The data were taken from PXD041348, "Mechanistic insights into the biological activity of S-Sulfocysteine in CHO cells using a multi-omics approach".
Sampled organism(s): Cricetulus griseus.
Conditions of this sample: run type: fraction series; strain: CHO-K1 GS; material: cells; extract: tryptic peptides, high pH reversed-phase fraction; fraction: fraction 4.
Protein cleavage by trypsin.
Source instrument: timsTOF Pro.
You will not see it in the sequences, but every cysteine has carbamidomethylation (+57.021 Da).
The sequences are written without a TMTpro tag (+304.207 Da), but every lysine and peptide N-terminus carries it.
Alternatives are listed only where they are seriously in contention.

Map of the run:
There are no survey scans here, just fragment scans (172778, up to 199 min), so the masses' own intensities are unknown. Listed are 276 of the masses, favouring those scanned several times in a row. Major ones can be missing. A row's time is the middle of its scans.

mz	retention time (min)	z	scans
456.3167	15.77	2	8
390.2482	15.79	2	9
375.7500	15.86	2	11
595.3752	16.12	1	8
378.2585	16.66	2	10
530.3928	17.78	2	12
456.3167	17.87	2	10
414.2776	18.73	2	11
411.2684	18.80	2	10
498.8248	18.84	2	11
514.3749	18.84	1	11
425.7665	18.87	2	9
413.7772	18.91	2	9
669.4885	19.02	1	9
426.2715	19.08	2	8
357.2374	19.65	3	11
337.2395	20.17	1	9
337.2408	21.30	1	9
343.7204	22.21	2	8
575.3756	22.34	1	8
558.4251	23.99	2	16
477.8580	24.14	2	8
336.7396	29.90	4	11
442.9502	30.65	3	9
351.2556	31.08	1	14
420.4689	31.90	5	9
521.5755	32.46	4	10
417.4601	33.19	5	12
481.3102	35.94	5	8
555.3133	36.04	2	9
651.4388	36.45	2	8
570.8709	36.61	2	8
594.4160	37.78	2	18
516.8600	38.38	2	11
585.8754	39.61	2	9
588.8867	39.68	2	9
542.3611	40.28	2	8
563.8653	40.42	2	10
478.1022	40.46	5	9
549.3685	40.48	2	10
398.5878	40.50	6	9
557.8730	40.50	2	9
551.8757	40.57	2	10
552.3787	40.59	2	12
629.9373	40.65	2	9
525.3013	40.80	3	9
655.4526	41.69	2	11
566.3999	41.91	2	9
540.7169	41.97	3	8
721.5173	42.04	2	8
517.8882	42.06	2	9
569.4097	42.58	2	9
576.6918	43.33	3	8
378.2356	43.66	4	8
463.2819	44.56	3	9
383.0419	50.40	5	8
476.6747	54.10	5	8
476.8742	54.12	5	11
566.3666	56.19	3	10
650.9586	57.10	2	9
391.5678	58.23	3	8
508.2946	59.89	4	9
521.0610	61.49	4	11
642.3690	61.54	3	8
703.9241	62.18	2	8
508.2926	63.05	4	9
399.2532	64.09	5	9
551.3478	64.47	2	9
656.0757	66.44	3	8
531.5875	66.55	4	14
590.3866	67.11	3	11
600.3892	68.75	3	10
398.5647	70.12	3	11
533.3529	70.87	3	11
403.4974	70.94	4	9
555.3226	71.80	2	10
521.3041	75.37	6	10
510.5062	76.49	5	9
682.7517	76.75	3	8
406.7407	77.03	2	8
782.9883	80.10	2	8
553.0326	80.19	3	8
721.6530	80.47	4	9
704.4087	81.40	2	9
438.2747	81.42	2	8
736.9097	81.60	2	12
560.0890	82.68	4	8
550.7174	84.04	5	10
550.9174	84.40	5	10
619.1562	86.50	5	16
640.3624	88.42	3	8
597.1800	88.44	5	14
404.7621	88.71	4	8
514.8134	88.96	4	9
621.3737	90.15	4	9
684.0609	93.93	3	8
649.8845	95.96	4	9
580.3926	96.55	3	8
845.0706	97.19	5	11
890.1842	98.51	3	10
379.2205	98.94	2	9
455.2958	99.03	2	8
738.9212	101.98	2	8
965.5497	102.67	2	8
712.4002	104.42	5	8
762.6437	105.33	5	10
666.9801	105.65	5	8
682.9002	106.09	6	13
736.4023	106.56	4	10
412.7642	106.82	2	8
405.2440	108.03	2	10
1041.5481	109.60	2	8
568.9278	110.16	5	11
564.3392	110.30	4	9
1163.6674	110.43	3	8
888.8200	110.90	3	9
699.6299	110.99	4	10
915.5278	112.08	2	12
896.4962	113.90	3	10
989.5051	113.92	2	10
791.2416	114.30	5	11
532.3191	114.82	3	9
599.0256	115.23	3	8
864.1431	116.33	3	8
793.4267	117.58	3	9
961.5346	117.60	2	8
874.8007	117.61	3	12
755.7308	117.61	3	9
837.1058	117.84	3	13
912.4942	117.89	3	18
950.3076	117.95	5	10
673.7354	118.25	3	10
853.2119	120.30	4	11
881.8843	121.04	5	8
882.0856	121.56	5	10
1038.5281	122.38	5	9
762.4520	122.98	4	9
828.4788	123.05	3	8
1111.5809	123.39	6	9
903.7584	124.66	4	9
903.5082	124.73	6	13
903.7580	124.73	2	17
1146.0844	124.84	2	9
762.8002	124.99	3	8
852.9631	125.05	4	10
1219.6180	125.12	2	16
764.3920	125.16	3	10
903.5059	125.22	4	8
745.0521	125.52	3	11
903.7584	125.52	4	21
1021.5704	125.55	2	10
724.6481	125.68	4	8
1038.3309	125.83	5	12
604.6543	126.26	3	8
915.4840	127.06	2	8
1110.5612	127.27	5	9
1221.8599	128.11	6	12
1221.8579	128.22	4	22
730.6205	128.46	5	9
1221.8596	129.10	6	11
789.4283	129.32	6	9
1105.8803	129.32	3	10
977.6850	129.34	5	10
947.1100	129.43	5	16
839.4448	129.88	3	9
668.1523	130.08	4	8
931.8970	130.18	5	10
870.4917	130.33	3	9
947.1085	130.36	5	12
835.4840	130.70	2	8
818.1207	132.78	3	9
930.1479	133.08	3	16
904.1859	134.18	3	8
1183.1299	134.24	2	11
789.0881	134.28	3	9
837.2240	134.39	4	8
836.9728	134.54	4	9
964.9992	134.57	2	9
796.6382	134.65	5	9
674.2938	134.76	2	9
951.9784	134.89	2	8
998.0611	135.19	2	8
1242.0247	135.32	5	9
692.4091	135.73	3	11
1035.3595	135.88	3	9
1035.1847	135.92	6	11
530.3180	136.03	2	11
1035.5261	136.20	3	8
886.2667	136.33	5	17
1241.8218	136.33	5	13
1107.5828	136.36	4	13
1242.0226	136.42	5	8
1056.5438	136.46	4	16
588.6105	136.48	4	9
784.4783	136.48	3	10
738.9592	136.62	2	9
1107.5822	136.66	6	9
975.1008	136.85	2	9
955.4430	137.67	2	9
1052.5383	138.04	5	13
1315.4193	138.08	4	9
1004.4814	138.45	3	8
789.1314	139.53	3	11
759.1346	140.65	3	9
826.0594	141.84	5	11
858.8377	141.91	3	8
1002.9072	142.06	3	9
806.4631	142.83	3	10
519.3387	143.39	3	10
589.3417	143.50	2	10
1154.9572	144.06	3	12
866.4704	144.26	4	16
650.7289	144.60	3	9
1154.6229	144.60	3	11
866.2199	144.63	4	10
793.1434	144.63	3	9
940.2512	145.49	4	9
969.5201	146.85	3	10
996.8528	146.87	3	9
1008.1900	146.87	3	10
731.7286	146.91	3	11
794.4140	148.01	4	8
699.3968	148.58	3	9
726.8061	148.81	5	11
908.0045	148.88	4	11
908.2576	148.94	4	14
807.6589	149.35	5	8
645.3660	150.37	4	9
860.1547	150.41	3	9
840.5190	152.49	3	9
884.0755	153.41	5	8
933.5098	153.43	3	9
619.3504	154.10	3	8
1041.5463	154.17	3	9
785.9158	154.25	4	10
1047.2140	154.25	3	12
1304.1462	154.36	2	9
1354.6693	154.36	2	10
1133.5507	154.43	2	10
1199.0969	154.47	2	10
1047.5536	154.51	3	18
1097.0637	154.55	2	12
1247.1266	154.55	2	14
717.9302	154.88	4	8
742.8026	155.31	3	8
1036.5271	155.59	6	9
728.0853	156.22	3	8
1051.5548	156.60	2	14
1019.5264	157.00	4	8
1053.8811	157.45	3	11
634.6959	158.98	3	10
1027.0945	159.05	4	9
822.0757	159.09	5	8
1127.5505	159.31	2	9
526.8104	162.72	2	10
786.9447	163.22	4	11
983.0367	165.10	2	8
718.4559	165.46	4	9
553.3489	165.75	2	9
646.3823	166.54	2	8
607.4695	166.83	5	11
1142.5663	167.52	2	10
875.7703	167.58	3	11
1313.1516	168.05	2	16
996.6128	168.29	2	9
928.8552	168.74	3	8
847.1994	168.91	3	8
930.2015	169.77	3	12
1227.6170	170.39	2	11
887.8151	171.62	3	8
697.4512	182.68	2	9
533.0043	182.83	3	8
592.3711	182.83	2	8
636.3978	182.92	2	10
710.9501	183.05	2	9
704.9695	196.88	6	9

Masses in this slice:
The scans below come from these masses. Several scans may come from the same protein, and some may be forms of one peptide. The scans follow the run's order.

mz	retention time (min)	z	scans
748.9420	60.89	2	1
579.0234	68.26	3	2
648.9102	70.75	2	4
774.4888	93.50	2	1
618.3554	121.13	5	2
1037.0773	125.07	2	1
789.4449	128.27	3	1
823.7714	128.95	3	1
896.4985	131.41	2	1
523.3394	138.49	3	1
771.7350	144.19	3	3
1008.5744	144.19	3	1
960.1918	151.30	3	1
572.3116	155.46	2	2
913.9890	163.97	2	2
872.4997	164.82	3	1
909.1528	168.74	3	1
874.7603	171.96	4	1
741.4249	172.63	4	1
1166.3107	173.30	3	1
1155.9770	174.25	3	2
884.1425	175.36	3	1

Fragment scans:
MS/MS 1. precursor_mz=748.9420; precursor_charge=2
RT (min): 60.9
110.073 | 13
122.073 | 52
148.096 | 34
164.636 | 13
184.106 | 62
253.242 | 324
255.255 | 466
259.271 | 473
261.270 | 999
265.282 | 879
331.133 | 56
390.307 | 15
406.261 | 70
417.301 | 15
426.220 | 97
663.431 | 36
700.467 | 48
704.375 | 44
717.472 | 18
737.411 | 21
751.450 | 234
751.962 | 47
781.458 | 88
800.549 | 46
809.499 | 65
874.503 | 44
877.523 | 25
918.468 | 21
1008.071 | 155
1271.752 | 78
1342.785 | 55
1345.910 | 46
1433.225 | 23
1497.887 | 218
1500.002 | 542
Marked peaks: no ion series assigned
Peptide call: unidentified

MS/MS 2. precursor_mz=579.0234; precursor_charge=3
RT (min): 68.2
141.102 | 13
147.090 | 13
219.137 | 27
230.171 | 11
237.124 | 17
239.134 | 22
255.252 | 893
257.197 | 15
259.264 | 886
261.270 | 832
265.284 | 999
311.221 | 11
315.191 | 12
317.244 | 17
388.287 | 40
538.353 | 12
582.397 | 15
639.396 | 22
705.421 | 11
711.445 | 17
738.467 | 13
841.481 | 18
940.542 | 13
Marked peaks: 538.35 is y2+, 639.40 is y3+, 738.47 is y4+
Peptide call: KEMVTSK
Estimated probability: 90%
Other contenders: none
Source protein: EH domain-containing protein 4 isoform X2 (Ehd4, A0A8C2N5J5)

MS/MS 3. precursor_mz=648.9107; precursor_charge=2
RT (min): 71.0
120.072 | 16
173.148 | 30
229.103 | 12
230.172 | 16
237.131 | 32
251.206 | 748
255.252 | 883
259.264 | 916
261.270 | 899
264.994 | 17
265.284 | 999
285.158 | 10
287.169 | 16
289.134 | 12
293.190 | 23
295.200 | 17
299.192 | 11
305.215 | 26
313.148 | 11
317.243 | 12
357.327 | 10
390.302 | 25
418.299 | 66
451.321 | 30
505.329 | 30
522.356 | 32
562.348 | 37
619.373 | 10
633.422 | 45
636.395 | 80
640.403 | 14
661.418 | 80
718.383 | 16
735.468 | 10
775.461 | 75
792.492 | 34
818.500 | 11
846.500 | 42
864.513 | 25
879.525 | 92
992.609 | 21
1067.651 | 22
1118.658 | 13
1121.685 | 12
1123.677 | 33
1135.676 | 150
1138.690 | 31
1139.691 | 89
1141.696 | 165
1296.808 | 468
Marked peaks: 451.32 is y1+, 522.36 is y2+, 636.40 is y3+, 735.47 is y4+, 792.49 is y5+, 879.53 is y6+, 418.30 is b1+, 505.33 is b2+, 562.35 is b3+, 661.42 is b4+, 775.46 is b5+, 846.50 is b6+, 619.37 is y3-NH3+, 390.30 is a1+, 633.42 is a4+, 818.50 is a6+, 640.40 is precursor-NH3++, 1296.81 is precursor+, 305.22 is intact tag
Peptide call: ISGVNAK
Estimated probability: 90%
Other contenders: none
Source protein: EH domain-containing protein 4 isoform X2 (Ehd4, A0A8C2N5J5)

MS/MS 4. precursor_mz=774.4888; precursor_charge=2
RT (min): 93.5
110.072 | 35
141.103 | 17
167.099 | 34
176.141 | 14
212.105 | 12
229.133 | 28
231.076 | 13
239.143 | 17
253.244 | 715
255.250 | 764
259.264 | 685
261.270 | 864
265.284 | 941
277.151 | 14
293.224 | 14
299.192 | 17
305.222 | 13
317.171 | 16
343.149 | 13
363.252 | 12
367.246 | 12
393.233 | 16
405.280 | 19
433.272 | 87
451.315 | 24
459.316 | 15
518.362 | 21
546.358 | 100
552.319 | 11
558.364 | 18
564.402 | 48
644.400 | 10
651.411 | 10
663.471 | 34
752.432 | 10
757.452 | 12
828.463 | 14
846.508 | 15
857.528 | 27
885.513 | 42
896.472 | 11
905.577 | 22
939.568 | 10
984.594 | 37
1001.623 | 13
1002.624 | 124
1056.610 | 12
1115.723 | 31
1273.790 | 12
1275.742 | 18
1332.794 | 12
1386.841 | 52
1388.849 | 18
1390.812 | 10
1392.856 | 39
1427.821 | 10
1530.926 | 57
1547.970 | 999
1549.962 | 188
Marked peaks: 451.32 is y1+, 564.40 is y2+, 663.47 is y3+, 905.58 is y5+, 1002.62 is y6+, 1115.72 is y7+, 558.36 is y7++, 433.27 is b1+, 546.36 is b2+, 757.45 is b4+, 885.51 is b5+, 984.59 is b6+, 405.28 is a1+, 518.36 is a2+, 1547.97 is precursor+
Peptide call: QLPNQVLK
Estimated probability: 90%
Other contenders: none
Source protein: EH domain-containing protein 4 isoform X2 (Ehd4, A0A8C2N5J5)

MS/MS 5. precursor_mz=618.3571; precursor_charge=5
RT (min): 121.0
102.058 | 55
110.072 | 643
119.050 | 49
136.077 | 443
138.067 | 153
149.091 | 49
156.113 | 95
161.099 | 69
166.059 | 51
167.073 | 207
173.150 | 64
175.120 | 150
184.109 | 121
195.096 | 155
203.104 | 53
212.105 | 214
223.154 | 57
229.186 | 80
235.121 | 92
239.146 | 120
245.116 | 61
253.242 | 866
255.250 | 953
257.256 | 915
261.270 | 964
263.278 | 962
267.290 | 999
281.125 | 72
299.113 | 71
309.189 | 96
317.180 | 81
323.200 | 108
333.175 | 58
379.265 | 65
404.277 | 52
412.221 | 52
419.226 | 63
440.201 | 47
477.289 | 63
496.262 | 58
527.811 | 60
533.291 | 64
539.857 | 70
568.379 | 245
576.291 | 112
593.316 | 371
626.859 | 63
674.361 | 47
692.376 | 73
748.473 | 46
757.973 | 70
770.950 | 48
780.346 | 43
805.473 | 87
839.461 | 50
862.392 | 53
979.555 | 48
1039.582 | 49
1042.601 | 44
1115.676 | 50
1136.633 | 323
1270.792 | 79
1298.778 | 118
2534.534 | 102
Marked peaks: 175.12 is y1+, 496.26 is y4+, 593.32 is y5+, 692.38 is y6+, 805.47 is y7+, 1039.58 is y9+, 1136.63 is y10+, 539.86 is b4++, 568.38 is b5++, 1298.78 is b6+, 770.95 is b8++, 576.29 is y5-NH3+, 674.36 is y6-H2O+, 412.22 is int LPNS, 110.07 is imm. H, 136.08 is imm. Y
Peptide call: IKLDGYELPNSLPPHLVPPSHR
Estimated probability: 99%
Other contenders: none
Source protein: EH domain-containing protein 4 isoform X2 (Ehd4, A0A8C2N5J5)

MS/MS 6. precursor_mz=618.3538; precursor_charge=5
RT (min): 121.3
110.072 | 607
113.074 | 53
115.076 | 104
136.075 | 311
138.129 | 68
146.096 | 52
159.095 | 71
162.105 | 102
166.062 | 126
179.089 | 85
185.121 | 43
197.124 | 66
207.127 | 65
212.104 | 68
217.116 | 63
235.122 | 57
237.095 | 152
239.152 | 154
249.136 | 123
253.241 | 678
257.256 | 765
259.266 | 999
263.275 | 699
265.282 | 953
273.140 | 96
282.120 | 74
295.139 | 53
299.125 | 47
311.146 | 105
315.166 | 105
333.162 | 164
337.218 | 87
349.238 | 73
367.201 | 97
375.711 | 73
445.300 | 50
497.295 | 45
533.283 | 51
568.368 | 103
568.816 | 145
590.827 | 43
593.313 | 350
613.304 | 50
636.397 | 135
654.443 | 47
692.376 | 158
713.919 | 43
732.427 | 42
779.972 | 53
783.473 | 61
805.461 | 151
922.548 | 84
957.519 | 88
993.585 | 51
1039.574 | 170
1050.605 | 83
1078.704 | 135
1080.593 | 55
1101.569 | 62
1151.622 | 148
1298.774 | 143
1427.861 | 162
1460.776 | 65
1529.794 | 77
Same precursor as scan 5 and at about the same time. Recurring here: scan 5's b5++, b6+, y5+, y6+, y7+ and y9+.
Marked peaks: 593.31 is y5+, 692.38 is y6+, 805.46 is y7+, 1039.57 is y9+, 568.82 is y10++, 1078.70 is b4+, 568.37 is b5++, 1298.77 is b6+, 315.17 is int NSL, 110.07 is imm. H, 136.08 is imm. Y
Peptide call: IKLDGYELPNSLPPHLVPPSHR
Estimated probability: 90%
Other contenders: none
Source protein: EH domain-containing protein 4 isoform X2 (Ehd4, A0A8C2N5J5)

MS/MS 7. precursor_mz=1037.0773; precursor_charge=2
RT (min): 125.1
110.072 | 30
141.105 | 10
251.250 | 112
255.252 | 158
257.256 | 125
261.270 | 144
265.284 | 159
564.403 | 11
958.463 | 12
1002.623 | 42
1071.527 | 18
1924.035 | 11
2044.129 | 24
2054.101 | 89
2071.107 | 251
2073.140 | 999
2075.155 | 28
Relative to scan 4, this peptide measures about 525.18 Da heavier. Recurring here: that scan's y2+ and y6+. Shifted by that mass: scan 4's b1+ to 958.46 (b5+ here), b2+ to 1071.53 (b6+ here).
Marked peaks: 564.40 is y2+, 1002.62 is y6+, 958.46 is b5+, 1071.53 is b6+, 2073.14 is precursor+
Peptide call: FMCSQLPNQVLK
Estimated probability: 90%
Other contenders: none
Source protein: EH domain-containing protein 4 isoform X2 (Ehd4, A0A8C2N5J5)

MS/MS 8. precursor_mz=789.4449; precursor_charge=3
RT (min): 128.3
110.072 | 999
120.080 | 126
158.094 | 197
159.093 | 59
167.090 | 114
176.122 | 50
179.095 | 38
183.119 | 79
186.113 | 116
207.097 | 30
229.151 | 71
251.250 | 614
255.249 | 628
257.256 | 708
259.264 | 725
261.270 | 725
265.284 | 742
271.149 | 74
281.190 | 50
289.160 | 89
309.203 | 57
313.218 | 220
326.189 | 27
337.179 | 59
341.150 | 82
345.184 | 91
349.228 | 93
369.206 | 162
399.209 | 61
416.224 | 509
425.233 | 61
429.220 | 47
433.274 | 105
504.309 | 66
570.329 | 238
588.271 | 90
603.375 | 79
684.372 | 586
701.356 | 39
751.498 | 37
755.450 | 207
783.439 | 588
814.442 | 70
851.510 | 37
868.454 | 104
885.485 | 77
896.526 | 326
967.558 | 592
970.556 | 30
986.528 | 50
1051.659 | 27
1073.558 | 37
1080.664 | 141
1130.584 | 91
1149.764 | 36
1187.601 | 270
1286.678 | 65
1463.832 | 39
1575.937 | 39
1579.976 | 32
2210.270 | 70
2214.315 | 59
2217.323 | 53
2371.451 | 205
Marked peaks: 416.22 is y4+, 588.27 is y6+, 701.36 is y7+, 814.44 is y8+, 885.49 is y9+, 986.53 is y10+, 1073.56 is y11+, 1130.58 is y12+, 1187.60 is y13+, 1286.68 is y14+, 433.27 is b2+, 570.33 is b3+, 684.37 is b4+, 783.44 is b5+, 896.53 is b6+, 967.56 is b7+, 1080.66 is b8+, 158.09 is y1-NH3+, 399.21 is y8-NH3++, 868.45 is y9-NH3+, 1463.83 is b13-H2O+, 755.45 is a5+, 110.07 is imm. H
Peptide call: AGHNVIALVGGSTALLGDPSGR
Estimated probability: 99%
Other contenders: none
Source protein: Tyrosine--tRNA ligase (Yars2, A0A8C2MSX7)

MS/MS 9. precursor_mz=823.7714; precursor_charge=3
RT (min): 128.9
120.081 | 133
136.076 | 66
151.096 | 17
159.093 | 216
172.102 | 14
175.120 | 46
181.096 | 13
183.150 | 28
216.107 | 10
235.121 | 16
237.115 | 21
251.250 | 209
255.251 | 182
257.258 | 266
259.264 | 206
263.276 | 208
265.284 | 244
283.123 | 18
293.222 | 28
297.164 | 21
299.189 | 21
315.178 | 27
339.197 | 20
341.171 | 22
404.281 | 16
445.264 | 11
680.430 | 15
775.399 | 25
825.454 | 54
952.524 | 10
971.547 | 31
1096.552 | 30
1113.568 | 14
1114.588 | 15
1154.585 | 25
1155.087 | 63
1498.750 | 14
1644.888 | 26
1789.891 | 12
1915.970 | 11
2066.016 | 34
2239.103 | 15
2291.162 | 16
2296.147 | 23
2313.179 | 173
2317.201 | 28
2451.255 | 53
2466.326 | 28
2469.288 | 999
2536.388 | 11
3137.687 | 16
Marked peaks: 175.12 is y1+, 445.26 is y3+, 1113.57 is y9+, 1498.75 is y12+, 1789.89 is y15+, 2066.02 is y17+, 404.28 is b1+, 680.43 is b3+, 971.55 is b6+, 1096.55 is y9-NH3+, 2469.29 is precursor+, 120.08 is imm. F, 136.08 is imm. Y, 159.09 is imm. W
Peptide call: VYIGSFWAQPLQNTDNRR
Estimated probability: 90%
Other contenders: none
Source protein: EH domain-containing protein 4 isoform X2 (Ehd4, A0A8C2N5J5)

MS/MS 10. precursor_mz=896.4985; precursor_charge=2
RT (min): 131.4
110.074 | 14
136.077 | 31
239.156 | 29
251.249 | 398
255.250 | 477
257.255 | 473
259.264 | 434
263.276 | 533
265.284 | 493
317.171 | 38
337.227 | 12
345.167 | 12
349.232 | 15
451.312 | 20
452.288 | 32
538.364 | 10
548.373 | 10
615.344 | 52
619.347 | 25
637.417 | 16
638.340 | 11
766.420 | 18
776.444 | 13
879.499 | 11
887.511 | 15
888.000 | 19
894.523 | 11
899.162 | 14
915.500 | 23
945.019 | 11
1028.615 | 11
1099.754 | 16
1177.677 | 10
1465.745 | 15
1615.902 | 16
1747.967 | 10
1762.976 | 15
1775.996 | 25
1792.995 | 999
Marked peaks: 451.31 is y1+, 894.52 is y5+, 1177.68 is y7+, 452.29 is b1+, 615.34 is b2+, 776.44 is y4-NH3+, 887.51 is precursor-H2O++, 888.00 is precursor-NH3++, 136.08 is imm. Y
Peptide call: FYPWTIDNK
Estimated probability: 90%
Other contenders: none
Source protein: Alpha- and gamma-adaptin-binding protein p34 (Aagab, G3H8P1)

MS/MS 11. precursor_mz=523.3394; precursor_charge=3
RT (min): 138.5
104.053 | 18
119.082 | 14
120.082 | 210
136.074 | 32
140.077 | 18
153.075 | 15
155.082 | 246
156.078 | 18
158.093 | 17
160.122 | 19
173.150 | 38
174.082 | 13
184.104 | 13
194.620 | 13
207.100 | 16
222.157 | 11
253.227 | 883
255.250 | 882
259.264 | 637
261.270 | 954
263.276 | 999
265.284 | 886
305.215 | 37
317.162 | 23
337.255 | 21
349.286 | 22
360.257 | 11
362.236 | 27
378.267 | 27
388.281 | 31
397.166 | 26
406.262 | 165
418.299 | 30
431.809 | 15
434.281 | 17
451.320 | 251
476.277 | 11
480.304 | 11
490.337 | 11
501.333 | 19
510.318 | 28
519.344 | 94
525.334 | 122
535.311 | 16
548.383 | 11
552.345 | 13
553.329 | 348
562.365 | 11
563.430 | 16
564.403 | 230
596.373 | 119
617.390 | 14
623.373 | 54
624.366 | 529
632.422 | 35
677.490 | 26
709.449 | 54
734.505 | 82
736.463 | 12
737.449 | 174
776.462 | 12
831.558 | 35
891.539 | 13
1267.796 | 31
Marked peaks: 451.32 is y1+, 564.40 is y2+, 677.49 is y3+, 734.51 is y4+, 831.56 is y5+, 406.26 is b1+, 553.33 is b2+, 624.37 is b3+, 737.45 is b4+, 535.31 is b2-H2O+, 378.27 is a1+, 525.33 is a2+, 596.37 is a3+, 120.08 is imm. F, 305.22 is intact tag
Peptide call: TFALPGIIK
Estimated probability: 99%
Other contenders: none
Source protein: F-BAR domain only protein 2 (Fcho2, A0A8C2M2G0)

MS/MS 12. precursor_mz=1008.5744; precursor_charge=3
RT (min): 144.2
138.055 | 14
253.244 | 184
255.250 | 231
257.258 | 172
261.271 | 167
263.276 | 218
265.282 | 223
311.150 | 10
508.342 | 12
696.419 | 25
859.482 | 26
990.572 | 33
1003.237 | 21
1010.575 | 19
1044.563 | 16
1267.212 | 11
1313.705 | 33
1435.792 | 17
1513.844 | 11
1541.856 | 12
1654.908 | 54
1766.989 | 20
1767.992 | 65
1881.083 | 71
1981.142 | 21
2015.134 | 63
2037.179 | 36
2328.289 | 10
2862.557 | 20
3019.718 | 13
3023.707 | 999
Marked peaks: 508.34 is y2+, 696.42 is y4+, 859.48 is y5+, 1044.56 is y7+, 1267.21 is y17++, 1654.91 is b9+, 1767.99 is b10+, 1881.08 is b11+, 990.57 is b12++, 2037.18 is b13+, 2328.29 is b15+, 1010.58 is b13-NH3++, 3023.71 is precursor+
Peptide call: ADFENKPMILLVGQYSTGK
Estimated probability: 90%
Other contenders: none
Source protein: EH domain-containing protein 4 isoform X2 (Ehd4, A0A8C2N5J5)

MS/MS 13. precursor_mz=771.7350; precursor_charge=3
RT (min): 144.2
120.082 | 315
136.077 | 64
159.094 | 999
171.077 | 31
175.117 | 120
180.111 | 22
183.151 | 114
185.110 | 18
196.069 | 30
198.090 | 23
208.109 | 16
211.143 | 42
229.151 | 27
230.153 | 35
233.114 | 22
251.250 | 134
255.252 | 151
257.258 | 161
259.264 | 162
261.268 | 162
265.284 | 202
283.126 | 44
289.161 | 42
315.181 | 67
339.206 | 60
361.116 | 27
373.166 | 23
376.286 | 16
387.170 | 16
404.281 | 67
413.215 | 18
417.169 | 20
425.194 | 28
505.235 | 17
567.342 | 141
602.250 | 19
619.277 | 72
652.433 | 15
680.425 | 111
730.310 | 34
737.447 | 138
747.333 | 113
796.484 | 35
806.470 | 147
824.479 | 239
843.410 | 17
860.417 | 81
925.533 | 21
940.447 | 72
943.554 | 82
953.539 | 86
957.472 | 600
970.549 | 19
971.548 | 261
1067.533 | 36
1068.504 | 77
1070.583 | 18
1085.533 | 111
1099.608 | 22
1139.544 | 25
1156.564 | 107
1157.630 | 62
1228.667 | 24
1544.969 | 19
Compared with scan 9, this peptide measures about 156.11 Da lighter. Shared peaks include that scan's b1+, b3+, b6+ and y1+. Shifted by that mass: that scan's y3+ to 289.16 (y2+ here), y9+ to 957.47 (y8+ here).
Marked peaks: 175.12 is y1+, 289.16 is y2+, 505.24 is y4+, 619.28 is y5+, 747.33 is y6+, 860.42 is y7+, 957.47 is y8+, 1085.53 is y9+, 1156.56 is y10+, 404.28 is b1+, 567.34 is b2+, 680.43 is b3+, 737.45 is b4+, 824.48 is b5+, 971.55 is b6+, 1157.63 is b7+, 1228.67 is b8+, 602.25 is y5-NH3+, 730.31 is y6-NH3+, 940.45 is y8-NH3+, 1068.50 is y9-NH3+, 1139.54 is y10-NH3+, 806.47 is b5-H2O+, 953.54 is b6-H2O+, 376.29 is a1+, 652.43 is a3+, 796.48 is a5+, 943.55 is a6+, 211.14 is int PL, 120.08 is imm. F, 136.08 is imm. Y
Peptide call: VYIGSFWAQPLQNTDNR
Estimated probability: 99%
Other contenders: none
Source protein: EH domain-containing protein 4 isoform X2 (Ehd4, A0A8C2N5J5)

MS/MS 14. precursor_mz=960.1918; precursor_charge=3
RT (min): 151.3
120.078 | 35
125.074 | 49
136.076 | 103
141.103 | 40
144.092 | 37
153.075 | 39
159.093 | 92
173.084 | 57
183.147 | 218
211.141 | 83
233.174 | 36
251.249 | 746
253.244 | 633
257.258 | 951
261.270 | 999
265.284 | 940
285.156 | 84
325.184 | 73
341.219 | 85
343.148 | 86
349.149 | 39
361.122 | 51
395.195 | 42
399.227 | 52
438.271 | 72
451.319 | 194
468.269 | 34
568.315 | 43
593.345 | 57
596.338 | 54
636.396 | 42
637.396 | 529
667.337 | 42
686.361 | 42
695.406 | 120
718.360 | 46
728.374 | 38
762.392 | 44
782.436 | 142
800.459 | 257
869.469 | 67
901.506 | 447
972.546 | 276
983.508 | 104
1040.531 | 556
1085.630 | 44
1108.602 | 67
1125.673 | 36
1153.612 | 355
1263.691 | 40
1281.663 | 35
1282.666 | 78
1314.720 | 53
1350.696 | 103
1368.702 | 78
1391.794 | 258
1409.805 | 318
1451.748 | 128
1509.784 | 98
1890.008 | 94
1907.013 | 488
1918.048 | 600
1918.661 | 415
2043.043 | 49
Marked peaks: 451.32 is y1+, 637.40 is y2+, 800.46 is y3+, 901.51 is y4+, 972.55 is y5+, 1085.63 is y6+, 1409.81 is y9+, 596.34 is b2+, 695.41 is b3+, 782.44 is b4+, 869.47 is b5+, 983.51 is b6+, 1040.53 is b7+, 1153.61 is b8+, 1281.66 is b9+, 1368.70 is b10+, 1907.01 is b15+, 1391.79 is y9-H2O+, 1350.70 is b10-H2O+, 1451.75 is b11-H2O+, 285.16 is int NGI, 325.18 is int PLN, 341.22 is int LNL, 438.27 is int PLNL, 136.08 is imm. Y, 159.09 is imm. W
Peptide call: YQVSSNGIQSTPLNLATYWK
Estimated probability: 99%
Other contenders: none
Source protein: F-BAR domain only protein 2 (Fcho2, A0A8C2M2G0)

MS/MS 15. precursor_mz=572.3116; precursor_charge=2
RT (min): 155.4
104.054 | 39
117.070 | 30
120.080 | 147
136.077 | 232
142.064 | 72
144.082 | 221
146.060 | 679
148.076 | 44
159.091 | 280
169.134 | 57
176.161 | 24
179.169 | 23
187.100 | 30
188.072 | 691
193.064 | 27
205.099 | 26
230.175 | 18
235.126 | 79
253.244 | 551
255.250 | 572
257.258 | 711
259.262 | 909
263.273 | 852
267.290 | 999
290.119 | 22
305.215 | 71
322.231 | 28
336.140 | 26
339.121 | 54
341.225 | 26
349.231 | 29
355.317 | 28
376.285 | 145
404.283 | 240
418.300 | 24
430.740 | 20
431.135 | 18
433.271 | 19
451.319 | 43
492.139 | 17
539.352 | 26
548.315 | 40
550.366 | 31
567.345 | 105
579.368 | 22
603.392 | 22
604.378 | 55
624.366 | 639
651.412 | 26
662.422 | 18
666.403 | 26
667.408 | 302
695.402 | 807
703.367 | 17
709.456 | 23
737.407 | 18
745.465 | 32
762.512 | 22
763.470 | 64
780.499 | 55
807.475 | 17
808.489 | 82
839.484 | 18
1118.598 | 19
Marked peaks: 205.10 is y1+, 336.14 is y2+, 404.28 is b1+, 567.35 is b2+, 624.37 is b3+, 695.40 is b4+, 808.49 is b5+, 376.29 is a1+, 539.35 is a2+, 667.41 is a4+, 780.50 is a5+, 104.05 is imm. M, 136.08 is imm. Y, 159.09 is imm. W, 305.22 is intact tag
Peptide call: VYGALMW
Estimated probability: 98%
Other contenders: none
Source protein: EH domain-containing protein 4 isoform X2 (Ehd4, A0A8C2N5J5)

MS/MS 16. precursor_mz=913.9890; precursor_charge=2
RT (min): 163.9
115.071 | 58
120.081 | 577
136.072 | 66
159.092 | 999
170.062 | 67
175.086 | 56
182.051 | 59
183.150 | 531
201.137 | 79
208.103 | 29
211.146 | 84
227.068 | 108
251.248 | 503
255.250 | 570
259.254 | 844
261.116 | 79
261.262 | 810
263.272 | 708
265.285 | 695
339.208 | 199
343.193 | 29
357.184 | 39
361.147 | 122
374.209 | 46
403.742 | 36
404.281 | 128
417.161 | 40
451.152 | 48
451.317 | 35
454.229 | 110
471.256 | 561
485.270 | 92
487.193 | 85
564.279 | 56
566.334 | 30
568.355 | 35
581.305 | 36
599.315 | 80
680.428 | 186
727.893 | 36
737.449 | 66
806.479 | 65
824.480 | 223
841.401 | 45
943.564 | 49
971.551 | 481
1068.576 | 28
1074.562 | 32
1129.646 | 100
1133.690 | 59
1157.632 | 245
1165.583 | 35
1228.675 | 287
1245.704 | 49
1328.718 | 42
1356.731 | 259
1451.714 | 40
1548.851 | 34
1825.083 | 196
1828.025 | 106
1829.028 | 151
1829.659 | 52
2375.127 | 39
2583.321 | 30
Against scan 13, this peptide measures about 486.22 Da lighter. Recurring here: that scan's b1+, b3+, b4+, b5+, b6+, b7+ and b8+. Shifted by that mass: scan 13's y6+ to 261.12 (y2+ here), y8+ to 471.26 (y4+ here), y9+ to 599.32 (y5+ here).
Marked peaks: 261.12 is y2+, 374.21 is y3+, 471.26 is y4+, 599.32 is y5+, 404.28 is b1+, 680.43 is b3+, 737.45 is b4+, 824.48 is b5+, 971.55 is b6+, 1157.63 is b7+, 1228.68 is b8+, 1356.73 is b9+, 357.18 is y3-NH3+, 454.23 is y4-NH3+, 806.48 is b5-H2O+, 1548.85 is b11-H2O+, 120.08 is imm. F, 159.09 is imm. W
Peptide call: VYIGSFWAQPLQN
Estimated probability: 99%
Other contenders: none
Source protein: EH domain-containing protein 4 isoform X2 (Ehd4, A0A8C2N5J5)

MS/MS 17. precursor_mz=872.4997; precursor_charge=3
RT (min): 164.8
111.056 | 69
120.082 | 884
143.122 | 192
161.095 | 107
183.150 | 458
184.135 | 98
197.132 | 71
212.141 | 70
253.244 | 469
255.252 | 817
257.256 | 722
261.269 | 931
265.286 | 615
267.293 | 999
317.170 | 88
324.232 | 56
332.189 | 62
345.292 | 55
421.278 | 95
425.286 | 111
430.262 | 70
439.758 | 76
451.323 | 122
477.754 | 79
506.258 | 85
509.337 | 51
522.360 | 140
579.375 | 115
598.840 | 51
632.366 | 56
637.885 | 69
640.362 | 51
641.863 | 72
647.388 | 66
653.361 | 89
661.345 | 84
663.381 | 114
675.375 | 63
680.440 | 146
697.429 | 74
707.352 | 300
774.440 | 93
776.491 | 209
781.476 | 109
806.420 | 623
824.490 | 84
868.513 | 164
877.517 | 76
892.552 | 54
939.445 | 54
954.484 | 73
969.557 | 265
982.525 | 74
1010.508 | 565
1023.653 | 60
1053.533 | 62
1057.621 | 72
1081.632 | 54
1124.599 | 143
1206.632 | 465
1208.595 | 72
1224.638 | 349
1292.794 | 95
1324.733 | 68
Marked peaks: 451.32 is y1+, 522.36 is y2+, 579.38 is y3+, 781.48 is y5+, 868.51 is y6+, 969.56 is y7+, 1292.79 is y10+, 707.35 is b4+, 806.42 is b5+, 1010.51 is b7+, 1224.64 is b9+, 637.89 is y10-H2O++, 1206.63 is b9-H2O+, 982.53 is a7+, 324.23 is int PLI, 120.08 is imm. F
Peptide call: TGEDVFGITVPLITSTTGAK
Estimated probability: 99%
Other contenders: none
Source protein: Tyrosine--tRNA ligase (Yars2, A0A8C2MSX7)

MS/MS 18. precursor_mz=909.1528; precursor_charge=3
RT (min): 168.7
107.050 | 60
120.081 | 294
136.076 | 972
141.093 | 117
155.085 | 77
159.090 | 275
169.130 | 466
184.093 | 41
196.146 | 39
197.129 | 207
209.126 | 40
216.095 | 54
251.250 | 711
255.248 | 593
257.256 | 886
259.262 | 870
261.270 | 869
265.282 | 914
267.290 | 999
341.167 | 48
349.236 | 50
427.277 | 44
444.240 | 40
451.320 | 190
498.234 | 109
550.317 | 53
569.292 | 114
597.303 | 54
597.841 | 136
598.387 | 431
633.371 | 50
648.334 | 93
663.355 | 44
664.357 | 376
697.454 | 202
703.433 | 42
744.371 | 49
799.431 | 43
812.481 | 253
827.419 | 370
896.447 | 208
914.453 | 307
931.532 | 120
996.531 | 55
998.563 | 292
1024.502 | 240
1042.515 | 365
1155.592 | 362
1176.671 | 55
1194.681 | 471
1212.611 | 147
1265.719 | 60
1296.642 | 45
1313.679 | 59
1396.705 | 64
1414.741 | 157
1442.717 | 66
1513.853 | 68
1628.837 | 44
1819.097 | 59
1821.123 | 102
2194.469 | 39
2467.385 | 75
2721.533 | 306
Marked peaks: 451.32 is y1+, 598.39 is y2+, 697.45 is y3+, 349.24 is y3++, 812.48 is y4+, 998.56 is y5+, 1194.68 is y7+, 597.84 is y7++, 1265.72 is y8+, 633.37 is y8++, 1513.85 is y10+, 550.32 is b3+, 664.36 is b4+, 827.42 is b5+, 914.45 is b6+, 1042.52 is b7+, 1155.59 is b8+, 1212.61 is b9+, 1313.68 is b10+, 1628.84 is b13+, 1176.67 is y7-H2O+, 896.45 is b6-H2O+, 1024.50 is b7-H2O+, 1296.64 is b10-NH3+, 1442.72 is b11-H2O+, 799.43 is a5+, 197.13 is int PV, 498.23 is int PVWD, 597.30 is int PVWDV, 744.37 is int PVWDVF, 120.08 is imm. F, 136.08 is imm. Y, 159.09 is imm. W
Peptide call: SASNYSQLGTFAPVWDVFK
Estimated probability: 99%
Other contenders: none
Source protein: F-BAR domain only protein 2 (Fcho2, A0A8C2M2G0)

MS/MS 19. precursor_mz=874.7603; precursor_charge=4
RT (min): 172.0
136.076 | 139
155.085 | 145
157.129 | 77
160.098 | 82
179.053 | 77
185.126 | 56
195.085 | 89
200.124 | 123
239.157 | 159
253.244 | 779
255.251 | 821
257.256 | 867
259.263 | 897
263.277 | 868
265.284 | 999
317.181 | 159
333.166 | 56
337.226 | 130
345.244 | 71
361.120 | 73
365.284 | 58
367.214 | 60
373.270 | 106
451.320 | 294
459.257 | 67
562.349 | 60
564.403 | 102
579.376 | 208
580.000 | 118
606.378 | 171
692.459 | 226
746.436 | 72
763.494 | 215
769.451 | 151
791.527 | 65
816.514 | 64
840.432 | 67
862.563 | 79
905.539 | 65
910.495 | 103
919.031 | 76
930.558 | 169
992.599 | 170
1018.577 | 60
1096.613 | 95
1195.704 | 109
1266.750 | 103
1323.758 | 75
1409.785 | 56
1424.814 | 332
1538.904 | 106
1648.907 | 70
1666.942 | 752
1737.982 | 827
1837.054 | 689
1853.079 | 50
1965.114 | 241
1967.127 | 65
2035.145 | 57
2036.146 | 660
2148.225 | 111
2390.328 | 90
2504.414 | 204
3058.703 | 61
Marked peaks: 451.32 is y1+, 579.38 is y2+, 692.46 is y3+, 763.49 is y4+, 992.60 is y6+, 1195.70 is b5+, 1266.75 is b6+, 1323.76 is b7+, 1424.81 is b8+, 769.45 is b9++, 1666.94 is b10+, 1737.98 is b11+, 1837.05 is b12+, 919.03 is b12++, 1965.11 is b13+, 2036.15 is b14+, 1018.58 is b14++, 2504.41 is b18+, 562.35 is y2-NH3+
Peptide call: TKEEVAGTLEAVQAIQNITQALQK
Estimated probability: 99%
Other contenders: none
Source protein: F-BAR domain only protein 2 (Fcho2, A0A8C2M2G0)
Probable second peptide in the scan: ISTPLNPGNPVNNQVFIQEYVANLLK (4+), giving 564.40 is y2+, 606.38 is b3+, 791.53 is y4+, 816.51 is b5+, 862.56 is y5+, 930.56 is b6+

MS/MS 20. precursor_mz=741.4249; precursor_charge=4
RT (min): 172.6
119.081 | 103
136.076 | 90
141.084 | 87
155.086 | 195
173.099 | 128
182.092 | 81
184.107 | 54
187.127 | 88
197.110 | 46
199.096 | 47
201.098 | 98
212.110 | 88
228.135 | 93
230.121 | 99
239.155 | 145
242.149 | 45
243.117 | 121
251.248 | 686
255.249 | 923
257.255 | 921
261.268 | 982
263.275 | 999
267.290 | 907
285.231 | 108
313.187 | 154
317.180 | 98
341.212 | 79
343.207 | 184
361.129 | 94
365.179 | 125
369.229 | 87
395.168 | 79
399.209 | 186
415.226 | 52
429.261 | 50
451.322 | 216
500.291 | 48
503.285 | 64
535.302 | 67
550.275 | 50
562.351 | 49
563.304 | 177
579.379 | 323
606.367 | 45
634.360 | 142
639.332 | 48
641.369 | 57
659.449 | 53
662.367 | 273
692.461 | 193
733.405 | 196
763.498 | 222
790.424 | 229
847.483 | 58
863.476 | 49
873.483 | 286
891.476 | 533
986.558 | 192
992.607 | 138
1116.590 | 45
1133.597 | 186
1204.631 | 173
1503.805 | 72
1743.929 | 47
Against scan 19, this peptide measures about 533.34 Da lighter. Shared peaks include scan 19's y1+, y2+, y3+, y4+ and y6+. Shifted by that mass: scan 19's b5+ to 662.37 (b3+ here), b6+ to 733.41 (b4+ here), b7+ to 790.42 (b5+ here), b8+ to 891.48 (b6+ here), b10+ to 1133.60 (b8+ here).
Marked peaks: 451.32 is y1+, 579.38 is y2+, 692.46 is y3+, 763.50 is y4+, 992.61 is y6+, 563.30 is b2+, 662.37 is b3+, 733.41 is b4+, 790.42 is b5+, 891.48 is b6+, 1133.60 is b8+, 1204.63 is b9+, 1743.93 is b14+, 562.35 is y2-NH3+, 986.56 is b7-H2O+, 535.30 is a2+, 863.48 is a6+, 228.14 is int VAG, 313.19 is int QAI
Peptide call: EEVAGTLEAVQAIQNITQALQK
Estimated probability: 99%
Other contenders: none
Source protein: F-BAR domain only protein 2 (Fcho2, A0A8C2M2G0)

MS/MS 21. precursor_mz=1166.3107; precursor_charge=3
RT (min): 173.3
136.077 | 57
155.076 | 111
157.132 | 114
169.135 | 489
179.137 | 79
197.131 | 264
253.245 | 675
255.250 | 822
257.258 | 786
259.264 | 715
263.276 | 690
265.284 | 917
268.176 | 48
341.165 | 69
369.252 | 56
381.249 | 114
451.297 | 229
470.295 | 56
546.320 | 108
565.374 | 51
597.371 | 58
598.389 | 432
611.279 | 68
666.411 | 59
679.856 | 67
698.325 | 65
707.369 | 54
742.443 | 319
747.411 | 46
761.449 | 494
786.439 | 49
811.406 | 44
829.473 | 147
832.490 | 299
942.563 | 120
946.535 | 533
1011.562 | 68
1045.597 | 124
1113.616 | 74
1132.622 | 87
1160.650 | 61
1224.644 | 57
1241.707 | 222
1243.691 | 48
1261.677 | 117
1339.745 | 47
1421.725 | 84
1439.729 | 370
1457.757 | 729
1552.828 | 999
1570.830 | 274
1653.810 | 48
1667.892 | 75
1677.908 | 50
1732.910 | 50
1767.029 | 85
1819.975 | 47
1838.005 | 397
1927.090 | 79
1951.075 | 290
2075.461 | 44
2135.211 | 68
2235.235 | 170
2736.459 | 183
Marked peaks: 598.39 is y2+, 761.45 is y3+, 832.49 is y4+, 946.54 is y5+, 1045.60 is y6+, 1132.62 is y7+, 1261.68 is y8+, 1927.09 is y15+, 546.32 is b3+, 742.44 is b5+, 829.47 is b6+, 942.56 is b7+, 1113.62 is b9+, 1457.76 is b12+, 1570.83 is b13+, 1667.89 is b14+, 1838.01 is b16+, 1951.08 is b17+, 2135.21 is b19+, 2736.46 is b25+, 1224.64 is b10-NH3+, 1439.73 is b12-H2O+, 1552.83 is b13-H2O+, 1819.98 is b16-H2O+, 1160.65 is precursor-NH3+++, 369.25 is int AIAL, 381.25 is int LPVA, 565.37 is int PVAIAL, 136.08 is imm. Y
Peptide call: GPSPVSLGNQDTLPVAIALTESVNAYFK
Estimated probability: 99%
Other contenders: none
Source protein: F-BAR domain only protein 2 (Fcho2, A0A8C2M2G0)

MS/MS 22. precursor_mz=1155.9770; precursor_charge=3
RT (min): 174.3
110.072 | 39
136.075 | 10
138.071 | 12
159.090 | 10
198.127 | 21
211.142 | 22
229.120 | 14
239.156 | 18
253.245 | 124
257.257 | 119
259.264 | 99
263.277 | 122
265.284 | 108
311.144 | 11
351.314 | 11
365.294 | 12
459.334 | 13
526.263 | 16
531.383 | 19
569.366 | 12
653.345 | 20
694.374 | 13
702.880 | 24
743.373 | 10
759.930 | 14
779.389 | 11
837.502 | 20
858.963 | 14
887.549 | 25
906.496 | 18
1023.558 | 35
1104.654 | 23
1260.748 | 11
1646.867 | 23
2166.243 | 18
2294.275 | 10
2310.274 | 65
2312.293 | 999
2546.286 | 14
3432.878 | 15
Marked peaks: 837.50 is y5+, 1104.65 is y8+, 1023.56 is b6+, 1646.87 is b12+
Peptide call: FVCAQLPNAVLESISVIDTPGILSGEK
Estimated probability: 60%
Other contenders: other, 40%
Source protein: a variant or close relative of EH domain-containing protein 4 isoform X2 (Ehd4, A0A8C2N5J5), if the peptide is right

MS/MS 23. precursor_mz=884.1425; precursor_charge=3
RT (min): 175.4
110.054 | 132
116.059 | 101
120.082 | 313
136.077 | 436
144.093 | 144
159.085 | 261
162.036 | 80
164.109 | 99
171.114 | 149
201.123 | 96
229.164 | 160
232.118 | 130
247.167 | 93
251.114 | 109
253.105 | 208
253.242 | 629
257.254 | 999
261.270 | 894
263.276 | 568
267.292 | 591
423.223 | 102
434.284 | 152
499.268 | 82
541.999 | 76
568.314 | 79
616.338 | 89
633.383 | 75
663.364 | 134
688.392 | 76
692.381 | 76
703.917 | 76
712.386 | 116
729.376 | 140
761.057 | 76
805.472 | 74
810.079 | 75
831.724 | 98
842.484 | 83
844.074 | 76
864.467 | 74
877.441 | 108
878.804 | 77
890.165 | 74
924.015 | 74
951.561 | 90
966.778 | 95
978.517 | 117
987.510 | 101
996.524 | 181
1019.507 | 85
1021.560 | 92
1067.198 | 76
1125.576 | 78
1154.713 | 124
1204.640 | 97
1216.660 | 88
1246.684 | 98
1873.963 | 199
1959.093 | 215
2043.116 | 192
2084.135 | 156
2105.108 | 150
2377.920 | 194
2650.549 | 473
Marked peaks: no ion series assigned
Peptide call: unknown

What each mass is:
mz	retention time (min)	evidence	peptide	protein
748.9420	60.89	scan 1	unknown	-
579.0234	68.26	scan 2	KEMVTSK	Ehd4
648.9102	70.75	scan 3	ISGVNAK	Ehd4
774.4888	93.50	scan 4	QLPNQVLK	Ehd4
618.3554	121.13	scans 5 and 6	IKLDGYELPNSLPPHLVPPSHR	Ehd4
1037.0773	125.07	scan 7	FMCSQLPNQVLK	Ehd4
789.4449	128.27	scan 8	AGHNVIALVGGSTALLGDPSGR	Yars2
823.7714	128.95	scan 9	VYIGSFWAQPLQNTDNRR	Ehd4
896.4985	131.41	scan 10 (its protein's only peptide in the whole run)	FYPWTIDNK	Aagab (rests on one peptide)
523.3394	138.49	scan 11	TFALPGIIK	Fcho2
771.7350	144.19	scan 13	VYIGSFWAQPLQNTDNR	Ehd4
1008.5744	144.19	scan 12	ADFENKPMILLVGQYSTGK	Ehd4
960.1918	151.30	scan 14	YQVSSNGIQSTPLNLATYWK	Fcho2
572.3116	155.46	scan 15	VYGALMW	Ehd4
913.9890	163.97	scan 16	VYIGSFWAQPLQN	Ehd4
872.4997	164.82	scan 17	TGEDVFGITVPLITSTTGAK	Yars2
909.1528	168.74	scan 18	SASNYSQLGTFAPVWDVFK	Fcho2
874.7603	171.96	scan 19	TKEEVAGTLEAVQAIQNITQALQK	Fcho2
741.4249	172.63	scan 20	EEVAGTLEAVQAIQNITQALQK	Fcho2
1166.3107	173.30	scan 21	GPSPVSLGNQDTLPVAIALTESVNAYFK	Fcho2
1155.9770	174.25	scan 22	FVCAQLPNAVLESISVIDTPGILSGEK (uncertain)	a variant or close relative of Ehd4, if the peptide is right
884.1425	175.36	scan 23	unknown	-

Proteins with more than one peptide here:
- Scans 2, 3, 4, 5, 6, 7, 9, 12, 13, 15 and 16: 10 peptides of EH domain-containing protein 4 isoform X2 (Ehd4, A0A8C2N5J5). These scans cover residues 56-74, 139-150, 235-241, 255-272, 465-478 and 513-534 of its 541 residues. Scan 22 may belong here too.
- Scans 8 and 17: 2 peptides of Tyrosine--tRNA ligase (Yars2, A0A8C2MSX7). These scans cover residues 99-120 and 257-276 of its 472 residues.
- Scans 11, 14, 18, 19, 20 and 21: 6 peptides of F-BAR domain only protein 2 (Fcho2, A0A8C2M2G0). These scans cover residues 59-77, 115-138, 289-297, 532-559 and 660-679 of its 811 residues.